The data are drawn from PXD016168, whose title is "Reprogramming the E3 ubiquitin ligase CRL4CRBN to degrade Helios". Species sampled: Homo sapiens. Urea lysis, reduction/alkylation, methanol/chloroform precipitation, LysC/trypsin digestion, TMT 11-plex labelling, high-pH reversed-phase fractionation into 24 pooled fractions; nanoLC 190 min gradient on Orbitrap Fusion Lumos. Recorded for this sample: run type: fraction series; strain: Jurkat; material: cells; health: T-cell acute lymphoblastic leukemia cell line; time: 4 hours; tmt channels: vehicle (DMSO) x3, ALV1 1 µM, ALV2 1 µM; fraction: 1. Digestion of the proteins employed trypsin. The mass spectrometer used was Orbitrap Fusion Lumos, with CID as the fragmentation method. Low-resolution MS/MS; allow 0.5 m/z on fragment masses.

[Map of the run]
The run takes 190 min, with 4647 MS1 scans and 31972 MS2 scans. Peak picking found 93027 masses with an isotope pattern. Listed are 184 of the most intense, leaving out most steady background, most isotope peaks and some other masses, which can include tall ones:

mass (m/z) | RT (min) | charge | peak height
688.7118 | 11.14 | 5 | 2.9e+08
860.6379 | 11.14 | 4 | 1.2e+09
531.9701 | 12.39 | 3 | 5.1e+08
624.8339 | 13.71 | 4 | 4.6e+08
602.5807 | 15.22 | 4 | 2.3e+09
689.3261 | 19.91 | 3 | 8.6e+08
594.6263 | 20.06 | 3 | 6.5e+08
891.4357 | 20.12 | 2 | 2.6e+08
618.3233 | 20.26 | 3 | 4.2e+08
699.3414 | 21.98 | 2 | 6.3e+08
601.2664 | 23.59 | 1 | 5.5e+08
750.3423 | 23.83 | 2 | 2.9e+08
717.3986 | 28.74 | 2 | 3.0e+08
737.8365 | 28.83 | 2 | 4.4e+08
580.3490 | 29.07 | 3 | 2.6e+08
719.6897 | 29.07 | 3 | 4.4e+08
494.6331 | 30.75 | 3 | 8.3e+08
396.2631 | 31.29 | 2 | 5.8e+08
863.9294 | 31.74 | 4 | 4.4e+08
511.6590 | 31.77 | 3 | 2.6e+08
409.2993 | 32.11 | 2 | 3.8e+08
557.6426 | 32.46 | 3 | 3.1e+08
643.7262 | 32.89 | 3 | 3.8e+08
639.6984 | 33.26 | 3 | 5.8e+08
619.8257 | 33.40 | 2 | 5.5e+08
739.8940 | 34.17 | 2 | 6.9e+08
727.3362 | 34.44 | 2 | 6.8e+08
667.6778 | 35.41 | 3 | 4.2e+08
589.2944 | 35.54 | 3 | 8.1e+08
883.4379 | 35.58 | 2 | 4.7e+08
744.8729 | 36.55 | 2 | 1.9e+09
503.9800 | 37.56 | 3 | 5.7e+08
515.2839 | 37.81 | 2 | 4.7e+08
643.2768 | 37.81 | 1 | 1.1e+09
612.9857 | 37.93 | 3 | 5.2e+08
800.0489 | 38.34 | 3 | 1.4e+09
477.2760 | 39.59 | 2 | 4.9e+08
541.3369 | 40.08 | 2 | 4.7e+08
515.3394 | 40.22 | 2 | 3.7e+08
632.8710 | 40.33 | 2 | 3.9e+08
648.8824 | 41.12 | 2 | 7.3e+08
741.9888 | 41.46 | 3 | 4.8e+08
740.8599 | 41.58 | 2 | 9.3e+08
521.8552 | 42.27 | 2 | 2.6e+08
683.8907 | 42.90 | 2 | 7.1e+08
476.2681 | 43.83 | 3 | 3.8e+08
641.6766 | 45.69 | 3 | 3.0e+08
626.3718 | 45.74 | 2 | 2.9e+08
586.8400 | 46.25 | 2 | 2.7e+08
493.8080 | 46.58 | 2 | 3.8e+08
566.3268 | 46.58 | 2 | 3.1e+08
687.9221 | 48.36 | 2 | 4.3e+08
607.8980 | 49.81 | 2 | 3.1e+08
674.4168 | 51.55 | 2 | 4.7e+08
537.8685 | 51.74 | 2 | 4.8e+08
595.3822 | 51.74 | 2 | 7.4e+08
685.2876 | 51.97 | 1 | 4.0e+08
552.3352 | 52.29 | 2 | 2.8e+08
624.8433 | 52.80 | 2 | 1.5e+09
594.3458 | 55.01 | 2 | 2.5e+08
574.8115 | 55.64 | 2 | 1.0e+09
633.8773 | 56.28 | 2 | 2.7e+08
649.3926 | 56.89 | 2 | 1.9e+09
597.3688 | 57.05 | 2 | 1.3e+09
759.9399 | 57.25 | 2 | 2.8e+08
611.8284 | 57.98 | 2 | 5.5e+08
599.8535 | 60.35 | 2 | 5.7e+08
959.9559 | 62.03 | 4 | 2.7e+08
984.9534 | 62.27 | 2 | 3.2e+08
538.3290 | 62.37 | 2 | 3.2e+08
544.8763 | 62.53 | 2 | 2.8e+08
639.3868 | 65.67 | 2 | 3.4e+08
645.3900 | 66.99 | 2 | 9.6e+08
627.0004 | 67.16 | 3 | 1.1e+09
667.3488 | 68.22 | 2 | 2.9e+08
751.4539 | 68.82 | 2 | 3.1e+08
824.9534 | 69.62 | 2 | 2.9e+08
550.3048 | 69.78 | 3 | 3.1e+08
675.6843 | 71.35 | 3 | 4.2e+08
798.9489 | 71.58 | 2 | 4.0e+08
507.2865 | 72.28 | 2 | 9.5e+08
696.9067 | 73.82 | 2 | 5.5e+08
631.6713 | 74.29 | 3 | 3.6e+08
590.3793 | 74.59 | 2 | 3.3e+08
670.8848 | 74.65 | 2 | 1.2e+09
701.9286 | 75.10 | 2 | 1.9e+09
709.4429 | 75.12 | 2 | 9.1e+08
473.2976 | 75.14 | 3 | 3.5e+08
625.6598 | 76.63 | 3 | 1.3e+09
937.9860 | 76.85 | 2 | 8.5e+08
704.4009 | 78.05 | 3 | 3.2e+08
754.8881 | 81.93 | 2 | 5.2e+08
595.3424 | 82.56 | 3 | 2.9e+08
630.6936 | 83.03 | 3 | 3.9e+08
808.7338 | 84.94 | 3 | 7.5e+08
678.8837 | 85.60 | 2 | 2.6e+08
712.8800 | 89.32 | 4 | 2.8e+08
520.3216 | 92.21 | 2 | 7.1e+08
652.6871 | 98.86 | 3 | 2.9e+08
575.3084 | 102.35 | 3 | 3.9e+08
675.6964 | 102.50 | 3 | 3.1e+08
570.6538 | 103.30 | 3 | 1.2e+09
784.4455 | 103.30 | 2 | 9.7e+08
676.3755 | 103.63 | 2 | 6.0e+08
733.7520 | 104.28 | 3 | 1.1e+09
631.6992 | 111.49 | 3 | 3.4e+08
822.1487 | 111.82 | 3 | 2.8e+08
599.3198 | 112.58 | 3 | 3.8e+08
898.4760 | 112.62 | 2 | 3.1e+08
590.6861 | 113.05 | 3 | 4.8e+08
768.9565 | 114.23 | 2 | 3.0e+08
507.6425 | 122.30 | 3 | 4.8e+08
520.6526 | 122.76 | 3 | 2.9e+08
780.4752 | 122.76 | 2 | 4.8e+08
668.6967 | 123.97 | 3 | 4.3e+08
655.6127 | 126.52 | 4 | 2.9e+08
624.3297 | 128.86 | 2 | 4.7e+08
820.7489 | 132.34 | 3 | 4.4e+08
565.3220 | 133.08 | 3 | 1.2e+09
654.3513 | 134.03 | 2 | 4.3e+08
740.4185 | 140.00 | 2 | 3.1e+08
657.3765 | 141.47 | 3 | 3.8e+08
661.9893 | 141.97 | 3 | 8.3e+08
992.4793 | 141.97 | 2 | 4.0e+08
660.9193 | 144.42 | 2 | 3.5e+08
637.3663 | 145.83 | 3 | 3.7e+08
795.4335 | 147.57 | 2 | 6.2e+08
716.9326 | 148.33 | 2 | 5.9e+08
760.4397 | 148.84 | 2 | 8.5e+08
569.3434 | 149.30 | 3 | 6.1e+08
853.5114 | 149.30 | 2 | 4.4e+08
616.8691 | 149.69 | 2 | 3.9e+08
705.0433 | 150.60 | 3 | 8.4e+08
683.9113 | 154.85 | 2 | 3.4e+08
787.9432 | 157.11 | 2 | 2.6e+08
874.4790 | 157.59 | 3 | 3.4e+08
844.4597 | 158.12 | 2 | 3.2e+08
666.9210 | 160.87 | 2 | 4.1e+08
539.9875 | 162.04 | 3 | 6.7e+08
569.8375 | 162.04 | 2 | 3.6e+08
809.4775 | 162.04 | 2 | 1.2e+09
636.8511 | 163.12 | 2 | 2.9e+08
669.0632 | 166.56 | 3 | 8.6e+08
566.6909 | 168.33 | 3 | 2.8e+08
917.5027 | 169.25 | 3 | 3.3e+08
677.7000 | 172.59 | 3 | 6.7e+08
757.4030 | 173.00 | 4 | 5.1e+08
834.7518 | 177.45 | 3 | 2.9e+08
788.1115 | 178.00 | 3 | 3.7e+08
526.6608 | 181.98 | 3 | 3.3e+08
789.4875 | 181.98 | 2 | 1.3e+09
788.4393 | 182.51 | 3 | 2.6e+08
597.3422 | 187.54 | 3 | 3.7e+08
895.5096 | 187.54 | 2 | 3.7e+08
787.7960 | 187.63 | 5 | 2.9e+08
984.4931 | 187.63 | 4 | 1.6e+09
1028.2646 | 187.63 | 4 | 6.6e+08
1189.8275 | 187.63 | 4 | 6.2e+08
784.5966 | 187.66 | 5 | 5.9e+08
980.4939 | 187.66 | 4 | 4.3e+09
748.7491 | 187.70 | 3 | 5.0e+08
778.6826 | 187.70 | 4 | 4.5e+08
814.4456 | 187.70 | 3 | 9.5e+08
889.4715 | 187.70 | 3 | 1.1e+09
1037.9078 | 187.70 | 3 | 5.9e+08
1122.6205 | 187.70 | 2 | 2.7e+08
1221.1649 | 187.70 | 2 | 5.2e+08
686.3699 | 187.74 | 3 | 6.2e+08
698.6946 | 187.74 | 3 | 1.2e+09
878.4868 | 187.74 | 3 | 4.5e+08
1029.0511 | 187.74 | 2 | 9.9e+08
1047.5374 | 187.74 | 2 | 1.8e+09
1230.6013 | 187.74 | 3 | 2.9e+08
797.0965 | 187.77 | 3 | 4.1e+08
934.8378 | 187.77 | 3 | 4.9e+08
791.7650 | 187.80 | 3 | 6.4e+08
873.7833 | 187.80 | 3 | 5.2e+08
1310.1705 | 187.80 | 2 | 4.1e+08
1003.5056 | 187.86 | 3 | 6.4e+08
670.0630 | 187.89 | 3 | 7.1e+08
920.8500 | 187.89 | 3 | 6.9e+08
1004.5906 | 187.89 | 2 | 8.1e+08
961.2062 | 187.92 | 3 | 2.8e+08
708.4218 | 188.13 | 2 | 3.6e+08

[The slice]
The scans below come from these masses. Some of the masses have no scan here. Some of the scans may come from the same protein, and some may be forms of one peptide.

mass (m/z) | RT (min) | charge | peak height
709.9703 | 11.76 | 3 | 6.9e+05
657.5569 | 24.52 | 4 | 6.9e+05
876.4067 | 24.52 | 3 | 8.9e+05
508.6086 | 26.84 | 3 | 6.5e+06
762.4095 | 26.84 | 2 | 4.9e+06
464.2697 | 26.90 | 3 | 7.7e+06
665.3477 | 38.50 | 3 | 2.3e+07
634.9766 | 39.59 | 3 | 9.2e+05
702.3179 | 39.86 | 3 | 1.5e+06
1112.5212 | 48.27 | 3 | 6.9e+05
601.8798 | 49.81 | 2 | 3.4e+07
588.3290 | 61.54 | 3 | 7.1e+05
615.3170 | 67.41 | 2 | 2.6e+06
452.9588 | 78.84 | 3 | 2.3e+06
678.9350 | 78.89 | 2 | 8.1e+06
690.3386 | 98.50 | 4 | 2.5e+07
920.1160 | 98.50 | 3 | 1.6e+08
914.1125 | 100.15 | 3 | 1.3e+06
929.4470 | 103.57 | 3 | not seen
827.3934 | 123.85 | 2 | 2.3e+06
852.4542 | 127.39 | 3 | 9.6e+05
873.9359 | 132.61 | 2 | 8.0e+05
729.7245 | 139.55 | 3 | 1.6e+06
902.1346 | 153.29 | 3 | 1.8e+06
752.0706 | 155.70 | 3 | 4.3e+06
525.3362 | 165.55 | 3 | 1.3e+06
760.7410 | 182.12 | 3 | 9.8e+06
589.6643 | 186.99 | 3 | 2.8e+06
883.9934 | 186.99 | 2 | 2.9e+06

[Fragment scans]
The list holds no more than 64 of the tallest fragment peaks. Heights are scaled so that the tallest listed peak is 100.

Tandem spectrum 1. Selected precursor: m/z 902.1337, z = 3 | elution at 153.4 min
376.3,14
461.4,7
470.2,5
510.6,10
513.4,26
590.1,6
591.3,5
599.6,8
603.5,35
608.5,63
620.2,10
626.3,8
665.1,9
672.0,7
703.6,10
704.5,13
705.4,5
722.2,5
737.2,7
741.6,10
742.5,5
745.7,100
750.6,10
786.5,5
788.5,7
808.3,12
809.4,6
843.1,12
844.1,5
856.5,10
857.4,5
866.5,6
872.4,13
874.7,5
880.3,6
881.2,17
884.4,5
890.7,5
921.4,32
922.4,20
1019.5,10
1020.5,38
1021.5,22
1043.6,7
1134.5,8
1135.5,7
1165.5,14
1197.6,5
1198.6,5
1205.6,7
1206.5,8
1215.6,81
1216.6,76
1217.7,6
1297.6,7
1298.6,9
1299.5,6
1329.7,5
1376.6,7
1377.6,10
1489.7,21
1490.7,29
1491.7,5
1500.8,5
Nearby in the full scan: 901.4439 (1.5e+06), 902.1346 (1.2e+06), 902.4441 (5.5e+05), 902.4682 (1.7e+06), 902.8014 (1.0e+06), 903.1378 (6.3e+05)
Matched peaks: y1 +K(tmt) (376.3), y2 +H (513.4), y3 +I (626.3), y5 +DD (856.5), y6 +Y (1019.5), y8 +PV (1215.6), y8++ (608.5), y9++ +L (665.1), y10++ +N (722.2), y11++ +G (750.6), y13++ +NA (843.1), b4 (620.2), b6 +MG (808.3), b7 +I (921.4), b8 +V (1020.5), b9 +N (1134.5), b10 +A (1205.6), b10++ (603.5), b12 +GN (1376.6), b13 +L (1489.7), b13++ (745.7), b20++ (1165.5), y8-H2O (1197.6), y4 or y11-H2O++ (741.6), b6 M+1 (809.4), y5 M+1 (857.4), b7 M+1 (922.4), b8 M+1 (1021.5), b9 M+1 (1135.5), y8 M+1 (1216.6)
Proposed peptide: (tmt)-SGMDMGIVNAGNLPVYDDIHK(tmt) [99%]
Source protein: Methionine synthase (MTR, Q99707)

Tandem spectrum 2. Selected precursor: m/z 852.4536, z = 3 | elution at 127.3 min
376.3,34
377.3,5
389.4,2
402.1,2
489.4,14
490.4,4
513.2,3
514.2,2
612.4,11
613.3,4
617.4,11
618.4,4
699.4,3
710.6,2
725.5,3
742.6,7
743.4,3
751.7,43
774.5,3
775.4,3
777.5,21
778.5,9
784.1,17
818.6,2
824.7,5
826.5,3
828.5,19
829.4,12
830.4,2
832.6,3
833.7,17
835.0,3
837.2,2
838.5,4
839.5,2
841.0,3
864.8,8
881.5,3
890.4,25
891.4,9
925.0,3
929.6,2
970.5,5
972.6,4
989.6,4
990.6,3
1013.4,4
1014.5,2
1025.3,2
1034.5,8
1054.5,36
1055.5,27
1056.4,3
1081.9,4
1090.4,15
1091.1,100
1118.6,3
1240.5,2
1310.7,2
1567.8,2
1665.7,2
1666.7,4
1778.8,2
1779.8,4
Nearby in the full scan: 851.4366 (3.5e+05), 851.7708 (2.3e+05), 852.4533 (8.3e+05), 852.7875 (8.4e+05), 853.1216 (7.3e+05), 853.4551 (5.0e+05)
Matched peaks: y1 +K(tmt) (376.3), y2 +L (489.4), y3 +Q (617.4), y4 +C(cam) (777.5), y4++ (389.4), y6 +VL (989.6), y7 +E (1118.6), y11++ (751.7), b3 +(tmt)-EGP (513.2), b4 +V (612.4), b5 +S (699.4), b6 +E (828.5), b8 +PE (1054.5), b13++ (784.1), b14 +V (1665.7), b14++ (833.7), b15 +L (1778.8), b15++ or y5 (890.4), b18++ or y18-H2O++ (1090.4), y1 M+1 (377.3), y2 M+1 (490.4), b4 M+1 (613.3), y3 M+1 (618.4), y4 M+1 (778.5), b6 M+1 (829.4), b8 M+1 (1055.5)
Proposed peptide: (tmt)-EGPVSEPEPGTQEVLC(cam)QLK(tmt) [99%]
Source protein: Pleckstrin homology domain-containing family M member 2 (PLEKHM2, Q8IWE5)

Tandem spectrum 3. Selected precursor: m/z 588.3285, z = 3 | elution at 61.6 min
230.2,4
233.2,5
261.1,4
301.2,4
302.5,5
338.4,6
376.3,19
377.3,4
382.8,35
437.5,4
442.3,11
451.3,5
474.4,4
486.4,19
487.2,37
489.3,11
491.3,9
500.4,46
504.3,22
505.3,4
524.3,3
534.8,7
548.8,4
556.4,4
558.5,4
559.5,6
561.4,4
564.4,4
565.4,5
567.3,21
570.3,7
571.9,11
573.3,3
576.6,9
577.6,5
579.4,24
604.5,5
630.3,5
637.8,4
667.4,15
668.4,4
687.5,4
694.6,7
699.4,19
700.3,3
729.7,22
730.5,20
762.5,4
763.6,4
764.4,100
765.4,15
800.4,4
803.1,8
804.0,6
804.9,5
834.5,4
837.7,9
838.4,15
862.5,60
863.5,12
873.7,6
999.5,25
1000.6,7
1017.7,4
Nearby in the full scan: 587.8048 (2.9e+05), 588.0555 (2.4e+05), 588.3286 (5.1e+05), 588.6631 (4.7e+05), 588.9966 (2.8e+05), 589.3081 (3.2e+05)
Matched peaks: y1 +K(tmt) (376.3), y2 +Q (504.3), y3 +Y (667.4), y4 +P (764.4), y4++ (382.8), y5++ +H (451.3), y8++ +PLY (637.8), y9++ +V (687.5), b2 +(tmt)-C(cam)V (489.3), b4 +PL (699.4), b5 +Y (862.5), b6 +H (999.5), b6++ (500.4), b7++ +P (548.8), b8++ +Y (630.3), y2-H2O (486.4), b6-H2O++ (491.3), y1 M+1 (377.3), y2 M+1 (505.3), y3 M+1 (668.4), b4 M+1 (700.3), y4 M+1 (765.4), b5 M+1 (863.5), b6 M+1 (1000.6)
Proposed peptide: (tmt)-C(cam)VPLYHPYQK(tmt) [99%]
Source protein: General transcription factor 3C polypeptide 4 (GTF3C4, Q9UKN8)

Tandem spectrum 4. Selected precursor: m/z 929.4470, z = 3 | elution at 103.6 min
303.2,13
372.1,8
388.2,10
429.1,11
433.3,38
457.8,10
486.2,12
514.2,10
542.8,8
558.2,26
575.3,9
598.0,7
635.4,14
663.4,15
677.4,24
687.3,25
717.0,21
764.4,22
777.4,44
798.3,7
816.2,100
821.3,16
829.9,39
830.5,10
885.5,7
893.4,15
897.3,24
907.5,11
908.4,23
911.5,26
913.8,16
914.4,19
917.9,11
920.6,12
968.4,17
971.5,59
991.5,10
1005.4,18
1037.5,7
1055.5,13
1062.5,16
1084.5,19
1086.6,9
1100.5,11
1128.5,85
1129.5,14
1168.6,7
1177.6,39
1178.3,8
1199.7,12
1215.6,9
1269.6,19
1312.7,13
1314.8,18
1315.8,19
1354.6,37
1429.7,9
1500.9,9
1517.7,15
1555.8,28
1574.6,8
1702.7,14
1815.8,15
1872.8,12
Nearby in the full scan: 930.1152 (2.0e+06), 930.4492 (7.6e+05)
Matched peaks: y2 +GK(tmt) (433.3), y4 +S(fo)D (663.4), y5 +N (777.4), y6 +H (914.4), y6++ (457.8), y7 +G (971.5), y8 +L (1084.5), y8++ (542.8), y10 +GQ (1269.6), y10++ (635.4), y11++ +Y (717.0), y13++ +PE (829.9), y17++ (1055.5), b3 +(tmt)-GNL (514.2), b4 +Y (677.4), b5 +S (764.4), b6 +F (911.5), b7 +G (968.4), b8 +C(cam) (1128.5), b10 +PE (1354.6), b11 +Y (1517.7), b12 +G (1574.6), b13 +Q (1702.7), b14 +L (1815.8), b14++ (908.4), b15 +G (1872.8), b16++ +H (1005.4), b17++ +N (1062.5), b19++ +S(fo)D (1177.6), y6-NH3 (897.3), b6-H2O (893.4), b19-H2O++ (1168.6), a8 (1100.5), y7++ or a3 (486.2), y13-NH3++ or y13-H2O++ (821.3), b8 M+1 (1129.5)
Proposed peptide: (tmt)-GNLYSFGC(cam)PEYGQLGHNS(fo)DGK(tmt) [85%]; alternatively anything else [15%]
Source protein: Protein RCC2 (RCC2, Q9P258)

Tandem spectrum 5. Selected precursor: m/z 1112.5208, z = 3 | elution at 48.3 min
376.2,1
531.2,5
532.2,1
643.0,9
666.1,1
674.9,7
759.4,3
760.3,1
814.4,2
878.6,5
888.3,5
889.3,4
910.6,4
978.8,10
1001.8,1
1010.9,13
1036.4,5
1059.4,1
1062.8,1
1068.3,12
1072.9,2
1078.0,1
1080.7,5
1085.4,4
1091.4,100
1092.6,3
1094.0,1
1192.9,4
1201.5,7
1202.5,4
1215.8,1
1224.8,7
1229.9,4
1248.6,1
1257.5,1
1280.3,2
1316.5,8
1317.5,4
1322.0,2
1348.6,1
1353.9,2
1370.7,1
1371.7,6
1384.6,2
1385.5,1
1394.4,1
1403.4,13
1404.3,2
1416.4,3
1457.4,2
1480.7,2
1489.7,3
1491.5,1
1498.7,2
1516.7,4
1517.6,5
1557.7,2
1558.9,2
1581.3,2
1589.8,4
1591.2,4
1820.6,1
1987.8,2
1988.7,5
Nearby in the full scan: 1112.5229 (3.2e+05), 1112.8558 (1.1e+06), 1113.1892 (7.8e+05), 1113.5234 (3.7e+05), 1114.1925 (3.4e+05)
Matched peaks: y1 +K(tmt) (376.2), y5 (878.6), y10++ (674.9), y15++ (910.6), y17++ +SL (1010.9), y18++ +D (1068.3), y21++ +PTD (1224.8), b3 +(tmt)-EGD (531.2), b5 +VE (759.4), b6 +E (888.3), b9 +PTD (1201.5), b10 +D (1316.5), b12 +SL (1516.7), b17 (1987.8), y24++ or b11 (1403.4), b3 M+1 (532.2), b5 M+1 (760.3), b6 M+1 (889.3), b10 M+1 (1317.5)
Proposed peptide: (tmt)-EGDVEEPTDDSLPTTGDAGGREPM(ox)EEK(tmt) [90%]
Source protein: General transcription factor 3C polypeptide 4 (GTF3C4, Q9UKN8)

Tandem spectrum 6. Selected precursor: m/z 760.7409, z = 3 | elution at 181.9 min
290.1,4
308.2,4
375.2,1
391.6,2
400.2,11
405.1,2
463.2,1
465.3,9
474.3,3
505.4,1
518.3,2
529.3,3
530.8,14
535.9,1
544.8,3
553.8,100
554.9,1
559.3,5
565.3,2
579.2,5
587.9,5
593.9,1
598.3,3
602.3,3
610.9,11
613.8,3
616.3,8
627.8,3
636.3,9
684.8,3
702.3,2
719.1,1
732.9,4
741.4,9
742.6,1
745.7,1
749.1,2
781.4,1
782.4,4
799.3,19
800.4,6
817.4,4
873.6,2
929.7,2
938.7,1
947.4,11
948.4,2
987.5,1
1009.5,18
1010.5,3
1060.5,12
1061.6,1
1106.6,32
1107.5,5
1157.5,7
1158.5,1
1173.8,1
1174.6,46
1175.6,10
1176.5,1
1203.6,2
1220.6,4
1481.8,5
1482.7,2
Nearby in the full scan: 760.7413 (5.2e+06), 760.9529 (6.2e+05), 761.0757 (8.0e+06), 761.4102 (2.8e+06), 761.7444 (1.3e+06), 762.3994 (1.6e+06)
Matched peaks: y2 +DR (290.1), y3 +D (405.1), y6 +PSI (702.3), y7 +P (799.3), y7++ (400.2), y9 +PL (1009.5), y10 +P (1106.6), y10++ (553.8), y11 +N (1220.6), y11++ (610.9), b3 +(tmt)-GEL (529.3), b4 +S (616.3), b7 +PSF (947.4), b8 +L (1060.5), b8++ (530.8), b9 +N (1174.6), b9++ (587.9), b10++ +P (636.3), b11++ +P (684.8), b12 +L (1481.8), y10-H2O++ (544.8), b4-H2O (598.3), b9-NH3 (1157.5), b16-H2O++ (929.7), b7 M+1 (948.4), y9 M+1 (1010.5), b8 M+1 (1061.6), y10 M+1 (1107.5), b9-NH3 M+1 (1158.5), b9 M+1 (1175.6), b12 M+1 (1482.7)
Proposed peptide: (tmt)-GELSPSFLNPPLPPSIDDR [99%]
Source protein: Microtubule-associated protein 1A (MAP1A, P78559)

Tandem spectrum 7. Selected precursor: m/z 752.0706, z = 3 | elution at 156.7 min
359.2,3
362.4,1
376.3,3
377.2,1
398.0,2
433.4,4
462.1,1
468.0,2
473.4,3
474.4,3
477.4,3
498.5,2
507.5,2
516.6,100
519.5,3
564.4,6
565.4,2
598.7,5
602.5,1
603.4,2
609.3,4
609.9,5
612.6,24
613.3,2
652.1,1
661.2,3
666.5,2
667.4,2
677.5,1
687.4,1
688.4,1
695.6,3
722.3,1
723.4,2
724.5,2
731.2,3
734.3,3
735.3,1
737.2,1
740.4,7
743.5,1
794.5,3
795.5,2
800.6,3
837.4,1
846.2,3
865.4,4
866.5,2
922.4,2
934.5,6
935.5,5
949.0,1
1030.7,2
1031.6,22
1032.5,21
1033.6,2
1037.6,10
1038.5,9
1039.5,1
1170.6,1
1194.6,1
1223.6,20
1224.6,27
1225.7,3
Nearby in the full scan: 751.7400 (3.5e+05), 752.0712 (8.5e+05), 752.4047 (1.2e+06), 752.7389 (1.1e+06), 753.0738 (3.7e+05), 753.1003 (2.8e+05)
Matched peaks: y1 +K(tmt) (376.3), y2 +T (477.4), y3 +S (564.4), y6 +PC(cam)L (934.5), y7 +P (1031.6), y7++ (516.6), y8++ +W (609.3), y10++ +GD (695.6), b1 +(tmt)-E (359.2), b4 +PPL (666.5), b5 +G (723.4), b6 +A (794.5), b7 +A (865.4), b9 +GD (1037.6), b9++ (519.5), b10 +W (1223.6), b10++ (612.6), y1 M+1 (377.2), y3 M+1 (565.4), b7 M+1 (866.5), y6 M+1 (935.5)
Proposed peptide: (tmt)-EPPLGAAGDWPPC(cam)LSTK(tmt) [99%]
Source protein: Microtubule-associated protein 1A (MAP1A, P78559)

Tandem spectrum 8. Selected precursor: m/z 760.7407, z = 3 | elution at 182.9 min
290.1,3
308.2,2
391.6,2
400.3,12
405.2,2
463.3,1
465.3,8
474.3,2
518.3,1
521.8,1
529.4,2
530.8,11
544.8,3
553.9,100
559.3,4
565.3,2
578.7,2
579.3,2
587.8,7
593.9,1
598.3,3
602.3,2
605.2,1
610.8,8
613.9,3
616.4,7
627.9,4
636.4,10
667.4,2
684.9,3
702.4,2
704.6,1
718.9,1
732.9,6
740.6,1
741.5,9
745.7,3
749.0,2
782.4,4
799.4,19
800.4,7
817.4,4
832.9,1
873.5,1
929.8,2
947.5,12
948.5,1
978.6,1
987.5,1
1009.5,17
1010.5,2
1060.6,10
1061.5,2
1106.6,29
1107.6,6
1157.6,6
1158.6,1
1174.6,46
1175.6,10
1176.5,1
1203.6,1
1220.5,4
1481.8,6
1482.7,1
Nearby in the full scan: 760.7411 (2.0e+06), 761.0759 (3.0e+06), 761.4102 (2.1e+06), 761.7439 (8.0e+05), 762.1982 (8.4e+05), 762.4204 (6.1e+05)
The same precursor as scan 6. Recurring here: that scan's y6, y7, y7++, y9, y10, y10++, y11 and y11++.
Matched peaks: y2 +DR (290.1), y3 +D (405.2), y6 +PSI (702.4), y7 +P (799.4), y7++ (400.3), y9 +PL (1009.5), y10 +P (1106.6), y10++ (553.9), y11 +N (1220.5), y11++ (610.8), b3 +(tmt)-GEL (529.4), b4 +S (616.4), b7 +PSF (947.5), b7++ (474.3), b8 +L (1060.6), b8++ (530.8), b9 +N (1174.6), b9++ (587.8), b10++ +P (636.4), b11++ +P (684.9), b12 +L (1481.8), y10-H2O++ (544.8), b4-H2O (598.3), b9-NH3 (1157.6), b7 M+1 (948.5), y9 M+1 (1010.5), b8 M+1 (1061.5), y10 M+1 (1107.6), b9-NH3 M+1 (1158.6), b9 M+1 (1175.6), b12 M+1 (1482.7)
Proposed peptide: (tmt)-GELSPSFLNPPLPPSIDDR [99%]
Source protein: Microtubule-associated protein 1A (MAP1A, P78559)

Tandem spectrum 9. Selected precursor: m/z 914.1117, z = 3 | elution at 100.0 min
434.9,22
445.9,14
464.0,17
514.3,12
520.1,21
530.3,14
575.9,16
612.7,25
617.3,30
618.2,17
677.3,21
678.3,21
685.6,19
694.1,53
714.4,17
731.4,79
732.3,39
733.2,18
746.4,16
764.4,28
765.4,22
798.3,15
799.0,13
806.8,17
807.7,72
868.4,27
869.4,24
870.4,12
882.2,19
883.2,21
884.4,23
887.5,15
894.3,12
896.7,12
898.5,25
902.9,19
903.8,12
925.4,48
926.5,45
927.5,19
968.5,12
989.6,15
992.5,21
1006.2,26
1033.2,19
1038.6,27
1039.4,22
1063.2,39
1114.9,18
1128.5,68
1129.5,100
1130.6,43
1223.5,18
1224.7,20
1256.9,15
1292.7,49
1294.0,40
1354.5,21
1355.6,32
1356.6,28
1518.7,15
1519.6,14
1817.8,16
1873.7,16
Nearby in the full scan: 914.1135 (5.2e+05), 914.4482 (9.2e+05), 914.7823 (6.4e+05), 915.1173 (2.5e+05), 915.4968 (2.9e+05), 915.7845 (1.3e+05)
Against scan 4, the neutral mass is about 46.01 Da lighter. The peaks in common include scan 4's b3, b4, b5, b7, b8 and b10. Shifted by that mass, divided by the ion's charge: that scan's y4 to 617.3, y5 to 731.4, y6 to 868.4, y6++ to 434.9, y7 to 925.4.
Matched peaks: y3 +D(-h2o)GK(tmt) (530.3), y4 +S (617.3), y5 +N (731.4), y6 +H (868.4), y6++ (434.9), y7 +G (925.4), y8 +L (1038.6), y10 +GQ (1223.5), y10++ (612.7), y11++ +Y (694.1), y13++ +PE (806.8), b3 +(tmt)-GNL (514.3), b4 +Y (677.3), b5 +S (764.4), b7 +FG (968.5), b8 +C(cam) (1128.5), b10 +PE (1354.5), y5-NH3 (714.4), b5-H2O (746.4), y5 M+1 (732.3), y8 M+1 (1039.4)
Proposed peptide: (tmt)-GNLYSFGC(cam)PEYGQLGHNSD(-h2o)GK(tmt) [70%]; alternatively (tmt)-GNLYSFGC(cam)PEYGQLGHNS(-h2o)DGK(tmt) [15%]
Source protein: Protein RCC2 (RCC2, Q9P258)

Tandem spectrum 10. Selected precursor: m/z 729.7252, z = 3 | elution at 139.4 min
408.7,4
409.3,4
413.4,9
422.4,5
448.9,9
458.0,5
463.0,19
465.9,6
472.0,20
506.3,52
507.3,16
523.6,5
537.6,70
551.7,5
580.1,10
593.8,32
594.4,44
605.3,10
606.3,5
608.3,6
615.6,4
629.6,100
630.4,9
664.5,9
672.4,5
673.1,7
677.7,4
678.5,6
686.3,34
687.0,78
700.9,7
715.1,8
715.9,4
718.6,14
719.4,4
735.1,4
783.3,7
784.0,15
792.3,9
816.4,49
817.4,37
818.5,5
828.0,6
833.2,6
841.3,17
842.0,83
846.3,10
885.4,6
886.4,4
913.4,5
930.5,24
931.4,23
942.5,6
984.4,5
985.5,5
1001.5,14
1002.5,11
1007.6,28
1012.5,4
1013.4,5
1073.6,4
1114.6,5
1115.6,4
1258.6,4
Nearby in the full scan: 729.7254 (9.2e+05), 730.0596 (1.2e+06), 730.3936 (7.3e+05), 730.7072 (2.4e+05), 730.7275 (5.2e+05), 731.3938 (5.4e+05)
Matched peaks: y3 +AYR (409.3), y4 +P (506.3), y5 +V (605.3), y7 +PN (816.4), y7++ (408.7), y8 +N (930.5), y8++ (465.9), y9 +A (1001.5), y10 +I (1114.6), y12++ +VM (673.1), b5++ (422.4), b6 +V (942.5), b6++ (472.0), b7 +M (1073.6), b7++ (537.6), b8++ +I (593.8), b9++ +A (629.6), b10++ +N (686.3), b11++ +P (735.1), b12++ +N (792.3), b13++ +V (841.3), y8-NH3 (913.4), b5-H2O++ (413.4), y4 M+1 (507.3), y5 M+1 (606.3), y9 M+1 (1002.5), y10 M+1 (1115.6)
Proposed peptide: (tmt)-FHLESVMIANPNVPAYR [99%]
Source protein: 2-(3-amino-3-carboxypropyl)histidine synthase subunit 1 (DPH1, Q9BZG8)

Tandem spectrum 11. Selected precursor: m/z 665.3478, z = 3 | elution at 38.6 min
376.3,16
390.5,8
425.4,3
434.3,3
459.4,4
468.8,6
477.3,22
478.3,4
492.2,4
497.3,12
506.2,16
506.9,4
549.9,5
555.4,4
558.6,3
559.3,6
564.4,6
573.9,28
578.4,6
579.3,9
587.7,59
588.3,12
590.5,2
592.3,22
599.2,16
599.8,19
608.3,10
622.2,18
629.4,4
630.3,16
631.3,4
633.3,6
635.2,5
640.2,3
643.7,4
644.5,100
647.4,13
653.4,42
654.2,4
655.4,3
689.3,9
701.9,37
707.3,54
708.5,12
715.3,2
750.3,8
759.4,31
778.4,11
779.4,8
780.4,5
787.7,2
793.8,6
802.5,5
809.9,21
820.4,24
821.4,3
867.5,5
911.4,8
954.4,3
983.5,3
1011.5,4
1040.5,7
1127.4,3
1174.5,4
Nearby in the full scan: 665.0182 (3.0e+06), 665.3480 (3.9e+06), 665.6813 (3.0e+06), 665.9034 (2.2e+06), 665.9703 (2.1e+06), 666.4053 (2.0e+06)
Matched peaks: y1 +K(tmt) (376.3), y2 +T (477.3), y3 +D (592.3), y4 +D (707.3), y5 +L (820.4), y6 +Y (983.5), y6++ (492.2), y7 +G (1040.5), y8++ +S (564.4), b6 (867.5), b6++ (434.3), b7 +S (954.4), b8 +G (1011.5), b8++ (506.2), b9 +Y (1174.5), b9++ (587.7), b10++ +L (644.5), b11++ +D (701.9), b12++ +D (759.4), b13++ +T (809.9), y4-H2O (689.3), y5-H2O (802.5), b8-H2O++ (497.3), y9-NH3++ or y9-H2O++ (599.2), y12++ or b12-H2O++ (750.3), y4 M+1 (708.5), y5 M+1 (821.4)
Proposed peptide: (tmt)-HQGDLSSGYLDDTK(tmt) [99%]
Source protein: TRAF-type zinc finger domain-containing protein 1 (TRAFD1, O14545)

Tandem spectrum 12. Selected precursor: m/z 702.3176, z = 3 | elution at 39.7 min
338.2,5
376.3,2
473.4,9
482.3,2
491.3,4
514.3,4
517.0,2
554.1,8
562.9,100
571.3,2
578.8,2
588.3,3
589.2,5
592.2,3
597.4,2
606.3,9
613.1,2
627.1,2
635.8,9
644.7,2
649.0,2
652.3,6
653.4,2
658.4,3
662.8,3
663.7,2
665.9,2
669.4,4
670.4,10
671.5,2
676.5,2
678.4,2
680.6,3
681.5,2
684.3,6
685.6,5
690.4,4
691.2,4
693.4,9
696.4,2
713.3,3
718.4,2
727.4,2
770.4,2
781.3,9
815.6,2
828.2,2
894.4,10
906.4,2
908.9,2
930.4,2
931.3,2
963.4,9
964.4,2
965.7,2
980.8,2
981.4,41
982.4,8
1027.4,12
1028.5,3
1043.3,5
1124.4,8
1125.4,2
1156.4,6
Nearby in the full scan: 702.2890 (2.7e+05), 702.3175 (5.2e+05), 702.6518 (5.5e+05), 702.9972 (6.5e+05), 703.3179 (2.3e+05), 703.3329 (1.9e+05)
Matched peaks: y7 (930.4), y8 +P (1027.4), y8++ (514.3), y9 +P (1124.4), y9++ (562.9), y10++ +S (606.3), y11++ +L (662.8), y12++ +E (727.4), b3 +(tmt)-C(cam)FD (652.3), b4 +E (781.3), b5 +L (894.4), b6 +S (981.4), b8++ +PP (588.3), b13++ (908.9), b6-H2O (963.4), b3 M+1 (653.4), b6-H2O M+1 (964.4), b6 M+1 (982.4), y8 M+1 (1028.5), y9 M+1 (1125.4)
Proposed peptide: (tmt)-C(cam)FDELSPPC(cam)SEQHNR [99%]
Source protein: Terminal uridylyltransferase 4 (TUT4, Q5TAX3)

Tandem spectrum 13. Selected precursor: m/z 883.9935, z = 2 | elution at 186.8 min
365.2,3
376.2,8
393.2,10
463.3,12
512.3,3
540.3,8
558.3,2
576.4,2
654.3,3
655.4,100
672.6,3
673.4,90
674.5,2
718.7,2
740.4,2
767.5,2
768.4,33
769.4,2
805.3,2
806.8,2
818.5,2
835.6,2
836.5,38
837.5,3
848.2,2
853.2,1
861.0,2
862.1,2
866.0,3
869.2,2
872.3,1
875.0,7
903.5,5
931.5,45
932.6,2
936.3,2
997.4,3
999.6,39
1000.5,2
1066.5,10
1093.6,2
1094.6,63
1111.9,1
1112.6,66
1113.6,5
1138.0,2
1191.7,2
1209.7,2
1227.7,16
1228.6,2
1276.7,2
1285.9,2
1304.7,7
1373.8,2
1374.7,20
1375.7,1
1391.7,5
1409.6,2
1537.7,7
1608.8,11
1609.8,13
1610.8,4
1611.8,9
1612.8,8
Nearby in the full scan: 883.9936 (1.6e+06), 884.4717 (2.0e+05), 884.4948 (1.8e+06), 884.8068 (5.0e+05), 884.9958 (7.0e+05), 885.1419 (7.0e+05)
Matched peaks: y1 +K(tmt) (376.2), y2 +S (463.3), y3 +L (576.4), y4 +P (673.4), y5 +Y (836.5), y6 +Y (999.6), y7 +I (1112.6), y8 +D (1227.7), y9 +F (1374.7), b1 +(tmt)-Y (393.2), b2 +F (540.3), b3 +D (655.4), b4 +I (768.4), b5 +Y (931.5), b6 +Y (1094.6), b7 +P (1191.7), b8 +L (1304.7), b9 +S (1391.7), y3-H2O (558.3), y5-H2O (818.5), y8-H2O (1209.7), a1 (365.2), a2 (512.3), a5 (903.5), a6 (1066.5), precursor-H2O++ (875.0), y4 M+1 (674.5), b4 M+1 (769.4), y5 M+1 (837.5), b5 M+1 (932.6), y6 M+1 (1000.5), y7 M+1 (1113.6), y8 M+1 (1228.6), y9 M+1 (1375.7)
Proposed peptide: (tmt)-YFDIYYPLSK(tmt) [99%]
Source protein: Endoplasmic reticulum aminopeptidase 2 (ERAP2, Q6P179)

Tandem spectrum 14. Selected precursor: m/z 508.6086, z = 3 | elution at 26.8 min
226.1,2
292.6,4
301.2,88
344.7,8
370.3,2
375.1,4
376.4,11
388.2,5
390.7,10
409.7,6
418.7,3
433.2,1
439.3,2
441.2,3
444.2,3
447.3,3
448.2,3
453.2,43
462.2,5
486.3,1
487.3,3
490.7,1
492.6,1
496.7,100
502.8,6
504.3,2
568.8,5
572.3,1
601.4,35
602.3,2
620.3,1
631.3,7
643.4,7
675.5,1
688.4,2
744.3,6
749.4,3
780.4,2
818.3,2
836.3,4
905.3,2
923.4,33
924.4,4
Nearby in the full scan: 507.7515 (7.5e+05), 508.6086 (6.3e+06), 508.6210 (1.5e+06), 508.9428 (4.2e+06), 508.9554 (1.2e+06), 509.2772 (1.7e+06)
Matched peaks: y1 +K(tmt) (376.4), y2 +Q (504.3), y3 +P (601.4), y3++ (301.2), y4 +S (688.4), y4++ (344.7), y5++ +S (388.2), b3 +(tmt)-DFQ (620.3), b4 +E (749.4), b4++ (375.1), b5 +S (836.3), b5++ (418.7), b6 +S (923.4), b6++ (462.2), y2-NH3 (487.3), b5-H2O (818.3), b5-H2O++ (409.7), y6++ or b6-H2O++ (453.2), b6 M+1 (924.4)
Proposed peptide: (tmt)-DFQESSPQK(tmt) [99%]
Source protein: Microtubule-associated protein 1A (MAP1A, P78559)

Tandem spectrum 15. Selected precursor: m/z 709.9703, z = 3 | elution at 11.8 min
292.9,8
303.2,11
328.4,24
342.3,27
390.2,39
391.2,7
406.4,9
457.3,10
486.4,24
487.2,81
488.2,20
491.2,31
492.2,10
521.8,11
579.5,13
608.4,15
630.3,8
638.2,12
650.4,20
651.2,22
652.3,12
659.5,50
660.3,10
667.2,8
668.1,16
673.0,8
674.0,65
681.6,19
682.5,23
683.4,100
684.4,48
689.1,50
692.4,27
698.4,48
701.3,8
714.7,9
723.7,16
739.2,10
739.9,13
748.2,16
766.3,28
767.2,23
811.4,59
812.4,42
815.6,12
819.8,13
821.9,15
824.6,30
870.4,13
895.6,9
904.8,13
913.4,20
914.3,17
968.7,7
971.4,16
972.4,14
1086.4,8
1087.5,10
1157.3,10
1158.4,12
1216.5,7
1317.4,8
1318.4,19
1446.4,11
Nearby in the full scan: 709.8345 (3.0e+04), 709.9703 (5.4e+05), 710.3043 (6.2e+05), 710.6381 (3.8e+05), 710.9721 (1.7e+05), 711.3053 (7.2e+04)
Matched peaks: y2 +QR (303.2), y3 +S (390.2), y4 +T (491.2), y5 +C(cam) (651.2), y6 +D (766.3), y7 +M(ox) (913.4), y7++ (457.3), y8++ +E (521.8), y9 +D (1157.3), y9++ (579.5), y10 +C(cam) (1317.4), y10++ (659.5), y11++ +Q (723.7), b2 +(tmt)-EQ (487.2), b3++ +P (292.9), b4 +V (683.4), b4++ (342.3), b5 +Q (811.4), b5++ (406.4), b6 +C(cam) (971.4), b6++ (486.4), b7 +D (1086.4), b8++ +E (608.4), b10++ +M(ox)D (739.2), b11++ +C(cam) (819.8), y6-H2O (748.2), b9-H2O++ (673.0), y3 M+1 (391.2), b2 M+1 (488.2), y4 M+1 (492.2), y5 M+1 (652.3), b4 M+1 (684.4)
Proposed peptide: (tmt)-EQPVQC(cam)DEM(ox)DC(cam)TSQR [99%]
Source protein: Terminal uridylyltransferase 4 (TUT4, Q5TAX3)

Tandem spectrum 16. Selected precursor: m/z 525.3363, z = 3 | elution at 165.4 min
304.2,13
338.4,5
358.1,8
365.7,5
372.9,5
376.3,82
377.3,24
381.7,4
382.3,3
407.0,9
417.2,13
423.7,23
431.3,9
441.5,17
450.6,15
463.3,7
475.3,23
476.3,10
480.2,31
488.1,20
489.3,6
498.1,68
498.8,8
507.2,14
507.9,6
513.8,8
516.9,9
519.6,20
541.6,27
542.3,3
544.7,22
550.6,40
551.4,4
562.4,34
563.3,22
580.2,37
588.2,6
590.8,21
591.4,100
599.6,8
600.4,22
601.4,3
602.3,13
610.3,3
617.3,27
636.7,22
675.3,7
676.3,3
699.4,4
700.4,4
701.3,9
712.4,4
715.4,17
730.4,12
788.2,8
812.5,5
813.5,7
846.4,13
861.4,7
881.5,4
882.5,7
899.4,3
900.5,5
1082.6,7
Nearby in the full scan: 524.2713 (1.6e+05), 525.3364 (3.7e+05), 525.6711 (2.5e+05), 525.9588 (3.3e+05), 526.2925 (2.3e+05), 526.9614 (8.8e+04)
Matched peaks: y1 +K(tmt) (376.3), y2 +V (475.3), y3 +S (562.4), y4 +L (675.3), y4++ (338.4), y5++ +S (381.7), b4 (699.4), b5 +I (812.5), b5++ (407.0), b6 +S (899.4), b6++ (450.6), b7++ +L (507.2), b8++ +S (550.6), b9++ +V (600.4), b6-H2O (881.5), b6-H2O++ (441.5), b7-H2O++ (498.1), b8-H2O++ (541.6), precursor-H2O+++ (519.6), y1 M+1 (377.3), y2 M+1 (476.3), y4 M+1 (676.3)
Proposed peptide: (tmt)-ILENISLSVK(tmt) [99%]
Source protein: Pleckstrin homology domain-containing family M member 2 (PLEKHM2, Q8IWE5)

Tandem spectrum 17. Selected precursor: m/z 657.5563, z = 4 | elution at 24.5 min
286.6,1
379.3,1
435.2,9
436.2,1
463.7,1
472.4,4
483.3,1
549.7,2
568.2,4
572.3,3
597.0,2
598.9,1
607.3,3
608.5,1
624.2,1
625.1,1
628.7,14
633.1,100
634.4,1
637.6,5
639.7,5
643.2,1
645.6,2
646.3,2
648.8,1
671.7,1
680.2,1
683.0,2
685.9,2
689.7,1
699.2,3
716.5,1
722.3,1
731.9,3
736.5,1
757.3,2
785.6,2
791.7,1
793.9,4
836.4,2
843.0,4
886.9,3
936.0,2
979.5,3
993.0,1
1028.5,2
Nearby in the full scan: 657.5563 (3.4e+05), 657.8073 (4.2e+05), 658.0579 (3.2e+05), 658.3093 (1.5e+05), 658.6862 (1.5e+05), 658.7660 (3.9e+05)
Matched peaks: y3 +PYR (435.2), y4 +H (572.3), b10++ (843.0), b14++ (1028.5), b7-H3PO4++ (607.3), b10-H3PO4++ (793.9), b12-H3PO4++ (886.9), b14-H3PO4++ (979.5), b15-H3PO4+++ (699.2), precursor-H3PO4++++ (633.1), y3 M+1 (436.2)
Proposed peptide: (tmt)-ALS(ph)EEK(tmt)DEEDGENAHPYR [95%]
Source protein: SAM domain-containing protein SAMSN-1 (SAMSN1, Q9NSI8)

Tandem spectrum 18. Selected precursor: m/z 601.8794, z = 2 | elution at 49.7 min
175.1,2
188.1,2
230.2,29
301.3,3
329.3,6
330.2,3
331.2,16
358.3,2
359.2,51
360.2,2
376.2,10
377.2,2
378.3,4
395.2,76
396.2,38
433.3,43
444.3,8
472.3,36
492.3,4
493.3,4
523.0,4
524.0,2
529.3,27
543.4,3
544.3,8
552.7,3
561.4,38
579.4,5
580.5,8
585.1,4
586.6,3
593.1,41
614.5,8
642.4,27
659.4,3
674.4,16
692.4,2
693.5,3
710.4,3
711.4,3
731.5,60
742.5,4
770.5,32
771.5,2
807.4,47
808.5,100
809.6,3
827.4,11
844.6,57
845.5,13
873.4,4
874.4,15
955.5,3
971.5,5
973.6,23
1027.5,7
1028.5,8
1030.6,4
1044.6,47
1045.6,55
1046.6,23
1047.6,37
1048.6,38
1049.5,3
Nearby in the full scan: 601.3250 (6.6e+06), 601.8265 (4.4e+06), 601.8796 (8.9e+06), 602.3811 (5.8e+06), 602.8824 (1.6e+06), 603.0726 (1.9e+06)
Matched peaks: y1 +K(tmt) (376.2), y2 +G (433.3), y3 +Q (561.4), y4 +L (674.4), y5 +G (731.5), y6 +L (844.6), b1 +(tmt)-E (359.2), b2 +L (472.3), b3 +G (529.3), b4 +L (642.4), b5 +Q (770.5), b6 +G (827.4), y1-H2O (358.3), y3-H2O (543.4), y3-NH3 (544.3), a1 (331.2), a2 (444.3), a4 (614.5), a5 (742.5), precursor-H2O++ (593.1), b1 M+1 (360.2), y1 M+1 (377.2), b5 M+1 (771.5), y6 M+1 (845.5)
Proposed peptide: (tmt)-ELGLQGK(tmt) [99%]
Source protein: Microtubule-associated protein 1A (MAP1A, P78559)

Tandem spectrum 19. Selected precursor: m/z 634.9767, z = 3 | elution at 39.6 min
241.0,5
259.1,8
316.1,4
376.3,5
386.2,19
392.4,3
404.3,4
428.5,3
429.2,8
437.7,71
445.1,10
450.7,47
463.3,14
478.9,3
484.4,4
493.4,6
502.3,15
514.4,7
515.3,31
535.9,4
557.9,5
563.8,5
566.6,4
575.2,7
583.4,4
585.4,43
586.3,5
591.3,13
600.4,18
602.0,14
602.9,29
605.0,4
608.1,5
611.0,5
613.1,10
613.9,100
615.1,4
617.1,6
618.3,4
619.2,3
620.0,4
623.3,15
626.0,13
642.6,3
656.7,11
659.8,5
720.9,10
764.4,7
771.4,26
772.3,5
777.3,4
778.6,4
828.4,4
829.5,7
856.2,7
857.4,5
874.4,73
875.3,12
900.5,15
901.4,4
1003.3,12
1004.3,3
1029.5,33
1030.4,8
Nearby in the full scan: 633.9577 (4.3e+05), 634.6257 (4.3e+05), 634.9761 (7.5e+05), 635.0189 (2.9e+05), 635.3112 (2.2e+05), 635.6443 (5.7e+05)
Matched peaks: y4 (404.3), y6 +GN (575.2), y8 +S(fo)S (777.3), y9 +P (874.4), y9++ (437.7), y10 +E (1003.3), y10++ (502.3), y12++ +WE (659.8), b4 (514.4), b5 +A (585.4), b6 +W (771.4), b7 +E (900.5), b7++ (450.7), b8 +E (1029.5), b8++ (515.3), b9++ +P (563.8), b15++ (829.5), y4-H2O or b6++ (386.2), b5 M+1 (586.3), b6 M+1 (772.3), y9 M+1 (875.3), b7 M+1 (901.4), y10 M+1 (1004.3), b8 M+1 (1030.4)
Proposed peptide: (tmt)-AAAAAWEEPS(fo)SGNGTAR [40%]; alternatively (tmt)-AAAAAWEEPSS(fo)GNGTAR [40%]; alternatively anything else [20%]
Source protein: Protein RCC2 (RCC2, Q9P258)

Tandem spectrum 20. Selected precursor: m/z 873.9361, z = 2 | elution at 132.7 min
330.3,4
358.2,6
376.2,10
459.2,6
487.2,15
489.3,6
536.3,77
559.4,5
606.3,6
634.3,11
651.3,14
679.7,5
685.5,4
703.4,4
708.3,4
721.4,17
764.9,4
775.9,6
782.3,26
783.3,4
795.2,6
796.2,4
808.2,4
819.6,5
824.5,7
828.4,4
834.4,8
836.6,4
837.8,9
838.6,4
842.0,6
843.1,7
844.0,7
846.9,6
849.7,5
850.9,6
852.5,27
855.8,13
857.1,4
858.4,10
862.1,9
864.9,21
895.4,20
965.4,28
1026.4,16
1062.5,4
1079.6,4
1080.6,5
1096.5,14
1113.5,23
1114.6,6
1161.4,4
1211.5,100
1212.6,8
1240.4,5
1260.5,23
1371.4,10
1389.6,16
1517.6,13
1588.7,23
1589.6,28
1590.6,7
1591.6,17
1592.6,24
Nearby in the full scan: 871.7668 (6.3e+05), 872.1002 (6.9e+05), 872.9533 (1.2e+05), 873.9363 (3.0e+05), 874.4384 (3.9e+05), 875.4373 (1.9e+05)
Matched peaks: y1 +K(tmt) (376.2), y2 +C(cam) (536.3), y3 +D (651.3), y4 +M (782.3), y5 +I (895.4), y6 +M (1026.4), y7 +S (1113.5), y8 +F (1260.5), y9 +E (1389.6), b3 +(tmt)-GAE (487.2), b4 +F (634.3), b5 +S (721.4), b6 +M (852.5), b7 +I (965.4), b8 +M (1096.5), b9 +D (1211.5), b10 +C(cam) (1371.4), b5-H2O (703.4), b6-H2O (834.4), a2 (330.3), a3 (459.2), a4 (606.3), precursor-H2O++ (864.9), y4 M+1 (783.3), y7 M+1 (1114.6), b9 M+1 (1212.6)
Proposed peptide: (tmt)-GAEFSMIMDC(cam)K(tmt) [99%]
Source protein: Protein RCC2 (RCC2, Q9P258)

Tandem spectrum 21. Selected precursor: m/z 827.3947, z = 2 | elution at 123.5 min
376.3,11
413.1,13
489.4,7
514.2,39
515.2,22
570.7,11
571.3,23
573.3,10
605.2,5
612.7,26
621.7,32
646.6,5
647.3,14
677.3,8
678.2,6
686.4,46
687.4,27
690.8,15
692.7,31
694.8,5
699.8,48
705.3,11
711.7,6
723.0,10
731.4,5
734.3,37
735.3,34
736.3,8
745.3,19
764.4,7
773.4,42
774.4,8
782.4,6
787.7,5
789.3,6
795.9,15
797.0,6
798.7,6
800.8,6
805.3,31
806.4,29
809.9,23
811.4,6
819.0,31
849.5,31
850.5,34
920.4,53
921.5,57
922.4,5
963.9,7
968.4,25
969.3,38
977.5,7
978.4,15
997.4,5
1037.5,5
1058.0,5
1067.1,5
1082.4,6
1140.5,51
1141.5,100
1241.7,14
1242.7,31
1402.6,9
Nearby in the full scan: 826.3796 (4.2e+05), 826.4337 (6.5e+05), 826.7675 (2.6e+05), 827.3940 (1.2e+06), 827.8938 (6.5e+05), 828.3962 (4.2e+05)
Matched peaks: y3 +C(cam)SF (413.1), y4 +T (514.2), y5 +Y (677.3), y6 +G (734.3), y7 +A (805.3), y8 +Y (968.4), b4 (573.3), b5 +I (686.4), b6 +Y (849.5), b7 +A (920.4), b8 +G (977.5), b9 +Y (1140.5), b10 +T (1241.7), b5 M+1 (687.4)
Proposed peptide: (tmt)-GASQIYAGYTC(cam)SF [99%]
Source protein: Protein RCC2 (RCC2, Q9P258)

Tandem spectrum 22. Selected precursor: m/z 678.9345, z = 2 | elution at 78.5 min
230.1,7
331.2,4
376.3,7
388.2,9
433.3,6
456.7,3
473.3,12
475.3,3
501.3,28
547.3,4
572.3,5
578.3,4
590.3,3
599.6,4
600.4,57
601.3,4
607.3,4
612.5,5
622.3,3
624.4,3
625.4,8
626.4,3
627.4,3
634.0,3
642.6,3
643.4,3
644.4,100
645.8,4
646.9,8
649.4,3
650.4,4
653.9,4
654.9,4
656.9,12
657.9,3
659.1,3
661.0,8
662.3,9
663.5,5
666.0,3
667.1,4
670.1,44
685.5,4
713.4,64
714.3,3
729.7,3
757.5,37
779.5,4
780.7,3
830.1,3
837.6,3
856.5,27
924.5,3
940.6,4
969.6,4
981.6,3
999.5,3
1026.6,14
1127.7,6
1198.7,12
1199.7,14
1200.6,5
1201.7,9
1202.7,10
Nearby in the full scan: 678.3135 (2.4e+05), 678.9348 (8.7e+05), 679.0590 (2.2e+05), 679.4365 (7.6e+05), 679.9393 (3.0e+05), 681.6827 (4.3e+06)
Matched peaks: y1 +K(tmt) (376.3), y2 +G (433.3), y3 +N (547.3), y4 +P (644.4), y5 +L (757.5), y6 +V (856.5), y7 +I (969.6), y8 +G (1026.6), b1 +(tmt)-T (331.2), b2 +G (388.2), b3 +I (501.3), b4 +V (600.4), b5 +L (713.4), b7 +PN (924.5), b8 +G (981.6), a3 (473.3), a5 (685.5), precursor-H2O++ (670.1), b4 M+1 (601.3), b5 M+1 (714.3)
Proposed peptide: (tmt)-TGIVLPNGK(tmt) [99%]
Source protein: Microtubule-associated protein 1A (MAP1A, P78559)

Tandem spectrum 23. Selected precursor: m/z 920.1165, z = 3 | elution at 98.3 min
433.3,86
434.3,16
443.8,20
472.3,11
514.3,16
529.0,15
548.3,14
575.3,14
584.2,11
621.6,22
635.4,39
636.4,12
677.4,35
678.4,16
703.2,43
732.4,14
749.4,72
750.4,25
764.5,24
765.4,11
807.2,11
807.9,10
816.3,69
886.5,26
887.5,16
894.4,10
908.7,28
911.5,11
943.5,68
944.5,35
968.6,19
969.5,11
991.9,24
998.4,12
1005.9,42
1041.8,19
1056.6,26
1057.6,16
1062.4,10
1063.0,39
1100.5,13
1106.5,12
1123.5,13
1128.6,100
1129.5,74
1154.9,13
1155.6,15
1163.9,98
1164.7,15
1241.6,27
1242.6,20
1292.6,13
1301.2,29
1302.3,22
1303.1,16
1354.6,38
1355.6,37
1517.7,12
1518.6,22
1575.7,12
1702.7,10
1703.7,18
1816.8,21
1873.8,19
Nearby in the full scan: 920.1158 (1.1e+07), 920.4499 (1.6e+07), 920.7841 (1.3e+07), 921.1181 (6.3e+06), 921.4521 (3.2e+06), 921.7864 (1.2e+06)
Relative to scan 4, the neutral mass is about 27.99 Da lighter. The peaks in common include that scan's b8, b10, b11, b13, b14++, b16++, b17++ and y2. Moved by the same mass, divided by the ion's charge: that scan's b19++ to 1163.9, y4 to 635.4, y5 to 749.4, y6 to 886.5, y6++ to 443.8.
Matched peaks: y2 +GK(tmt) (433.3), y3 +D (548.3), y4 +S (635.4), y5 +N (749.4), y6 +H (886.5), y6++ (443.8), y7 +G (943.5), y7++ (472.3), y8 +L (1056.6), y8++ (529.0), y10 +GQ (1241.6), y10++ (621.6), y11++ +Y (703.2), y13++ +PE (816.3), y16++ +FGC(cam) (998.4), y17++ +S (1041.8), b3 +(tmt)-GNL (514.3), b4 +Y (677.4), b5 +S (764.5), b6 +F (911.5), b7 +G (968.6), b8 +C(cam) (1128.6), b10 +PE (1354.6), b11 +Y (1517.7), b13 +GQ (1702.7), b14++ +L (908.7), b16++ +GH (1005.9), b17++ +N (1062.4), b19++ +SD (1163.9), y5-NH3 (732.4), b6-NH3 (894.4), y2 M+1 (434.3), y4 M+1 (636.4), b4 M+1 (678.4), y5 M+1 (750.4), b5 M+1 (765.4), y6 M+1 (887.5), y7 M+1 (944.5), b7 M+1 (969.5), y8 M+1 (1057.6), b8 M+1 (1129.5), y10 M+1 (1242.6), b10 M+1 (1355.6)
Proposed peptide: (tmt)-GNLYSFGC(cam)PEYGQLGHNSDGK(tmt) [99%]
Source protein: Protein RCC2 (RCC2, Q9P258)

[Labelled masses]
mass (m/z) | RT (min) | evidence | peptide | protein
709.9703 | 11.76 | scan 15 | (tmt)-EQPVQC(cam)DEM(ox)DC(cam)TSQR | TUT4
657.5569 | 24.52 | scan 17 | (tmt)-ALS(ph)EEK(tmt)DEEDGENAHPYR | SAMSN1
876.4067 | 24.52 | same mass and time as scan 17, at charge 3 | (tmt)-ALS(ph)EEK(tmt)DEEDGENAHPYR | SAMSN1
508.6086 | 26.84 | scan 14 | (tmt)-DFQESSPQK(tmt) | MAP1A
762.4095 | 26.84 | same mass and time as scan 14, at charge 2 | (tmt)-DFQESSPQK(tmt) | MAP1A
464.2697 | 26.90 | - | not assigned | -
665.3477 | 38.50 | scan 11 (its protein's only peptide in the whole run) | (tmt)-HQGDLSSGYLDDTK(tmt) | TRAFD1 (rests on one peptide)
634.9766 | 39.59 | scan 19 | (tmt)-AAAAAWEEPS(fo)SGNGTAR (site uncertain) | RCC2
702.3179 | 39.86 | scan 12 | (tmt)-C(cam)FDELSPPC(cam)SEQHNR | TUT4
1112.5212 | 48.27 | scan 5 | (tmt)-EGDVEEPTDDSLPTTGDAGGREPM(ox)EEK(tmt) | GTF3C4
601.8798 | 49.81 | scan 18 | (tmt)-ELGLQGK(tmt) | MAP1A
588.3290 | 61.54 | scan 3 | (tmt)-C(cam)VPLYHPYQK(tmt) | GTF3C4
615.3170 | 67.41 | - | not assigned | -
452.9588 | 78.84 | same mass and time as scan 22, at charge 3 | (tmt)-TGIVLPNGK(tmt) | MAP1A
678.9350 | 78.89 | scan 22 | (tmt)-TGIVLPNGK(tmt) | MAP1A
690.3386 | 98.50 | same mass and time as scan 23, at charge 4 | (tmt)-GNLYSFGC(cam)PEYGQLGHNSDGK(tmt) | RCC2
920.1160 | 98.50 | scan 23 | (tmt)-GNLYSFGC(cam)PEYGQLGHNSDGK(tmt) | RCC2
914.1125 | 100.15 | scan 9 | (tmt)-GNLYSFGC(cam)PEYGQLGHNSD(-h2o)GK(tmt) (site uncertain) | RCC2
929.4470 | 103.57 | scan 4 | (tmt)-GNLYSFGC(cam)PEYGQLGHNS(fo)DGK(tmt) | RCC2
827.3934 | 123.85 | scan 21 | (tmt)-GASQIYAGYTC(cam)SF | RCC2
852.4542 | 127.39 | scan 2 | (tmt)-EGPVSEPEPGTQEVLC(cam)QLK(tmt) | PLEKHM2
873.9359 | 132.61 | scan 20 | (tmt)-GAEFSMIMDC(cam)K(tmt) | RCC2
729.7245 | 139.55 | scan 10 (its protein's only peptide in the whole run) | (tmt)-FHLESVMIANPNVPAYR | DPH1 (rests on one peptide)
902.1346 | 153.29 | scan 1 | (tmt)-SGMDMGIVNAGNLPVYDDIHK(tmt) | MTR
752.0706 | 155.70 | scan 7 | (tmt)-EPPLGAAGDWPPC(cam)LSTK(tmt) | MAP1A
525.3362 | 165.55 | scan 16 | (tmt)-ILENISLSVK(tmt) | PLEKHM2
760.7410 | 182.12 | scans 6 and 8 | (tmt)-GELSPSFLNPPLPPSIDDR | MAP1A
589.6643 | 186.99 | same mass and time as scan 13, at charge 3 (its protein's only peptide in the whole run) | (tmt)-YFDIYYPLSK(tmt) | ERAP2 (rests on one peptide)
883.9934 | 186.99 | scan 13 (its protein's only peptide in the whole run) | (tmt)-YFDIYYPLSK(tmt) | ERAP2 (rests on one peptide)

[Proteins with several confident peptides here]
- Scans 2 and 16: 2 peptides of Pleckstrin homology domain-containing family M member 2 (PLEKHM2, Q8IWE5). These scans cover residues 10-19 and 536-554 of its 1019 residues.
- Scans 3 and 5: 2 peptides of General transcription factor 3C polypeptide 4 (GTF3C4, Q9UKN8). These scans cover residues 376-385 and 642-668 of its 822 residues.
- Scans 4, 9, 19, 20, 21 and 23: 4 peptides of Protein RCC2 (RCC2, Q9P258). These scans cover residues 6-22, 262-293 and 385-397 of its 522 residues.
- Scans 6, 7, 8, 14, 18 and 22: 5 peptides of Microtubule-associated protein 1A (MAP1A, P78559). These scans cover residues 227-235, 703-709, 1757-1765, 1987-2003 and 2446-2464 of its 2803 residues.
- Scans 12 and 15: 2 peptides of Terminal uridylyltransferase 4 (TUT4, Q5TAX3). These scans cover residues 761-775 and 958-972 of its 1644 residues.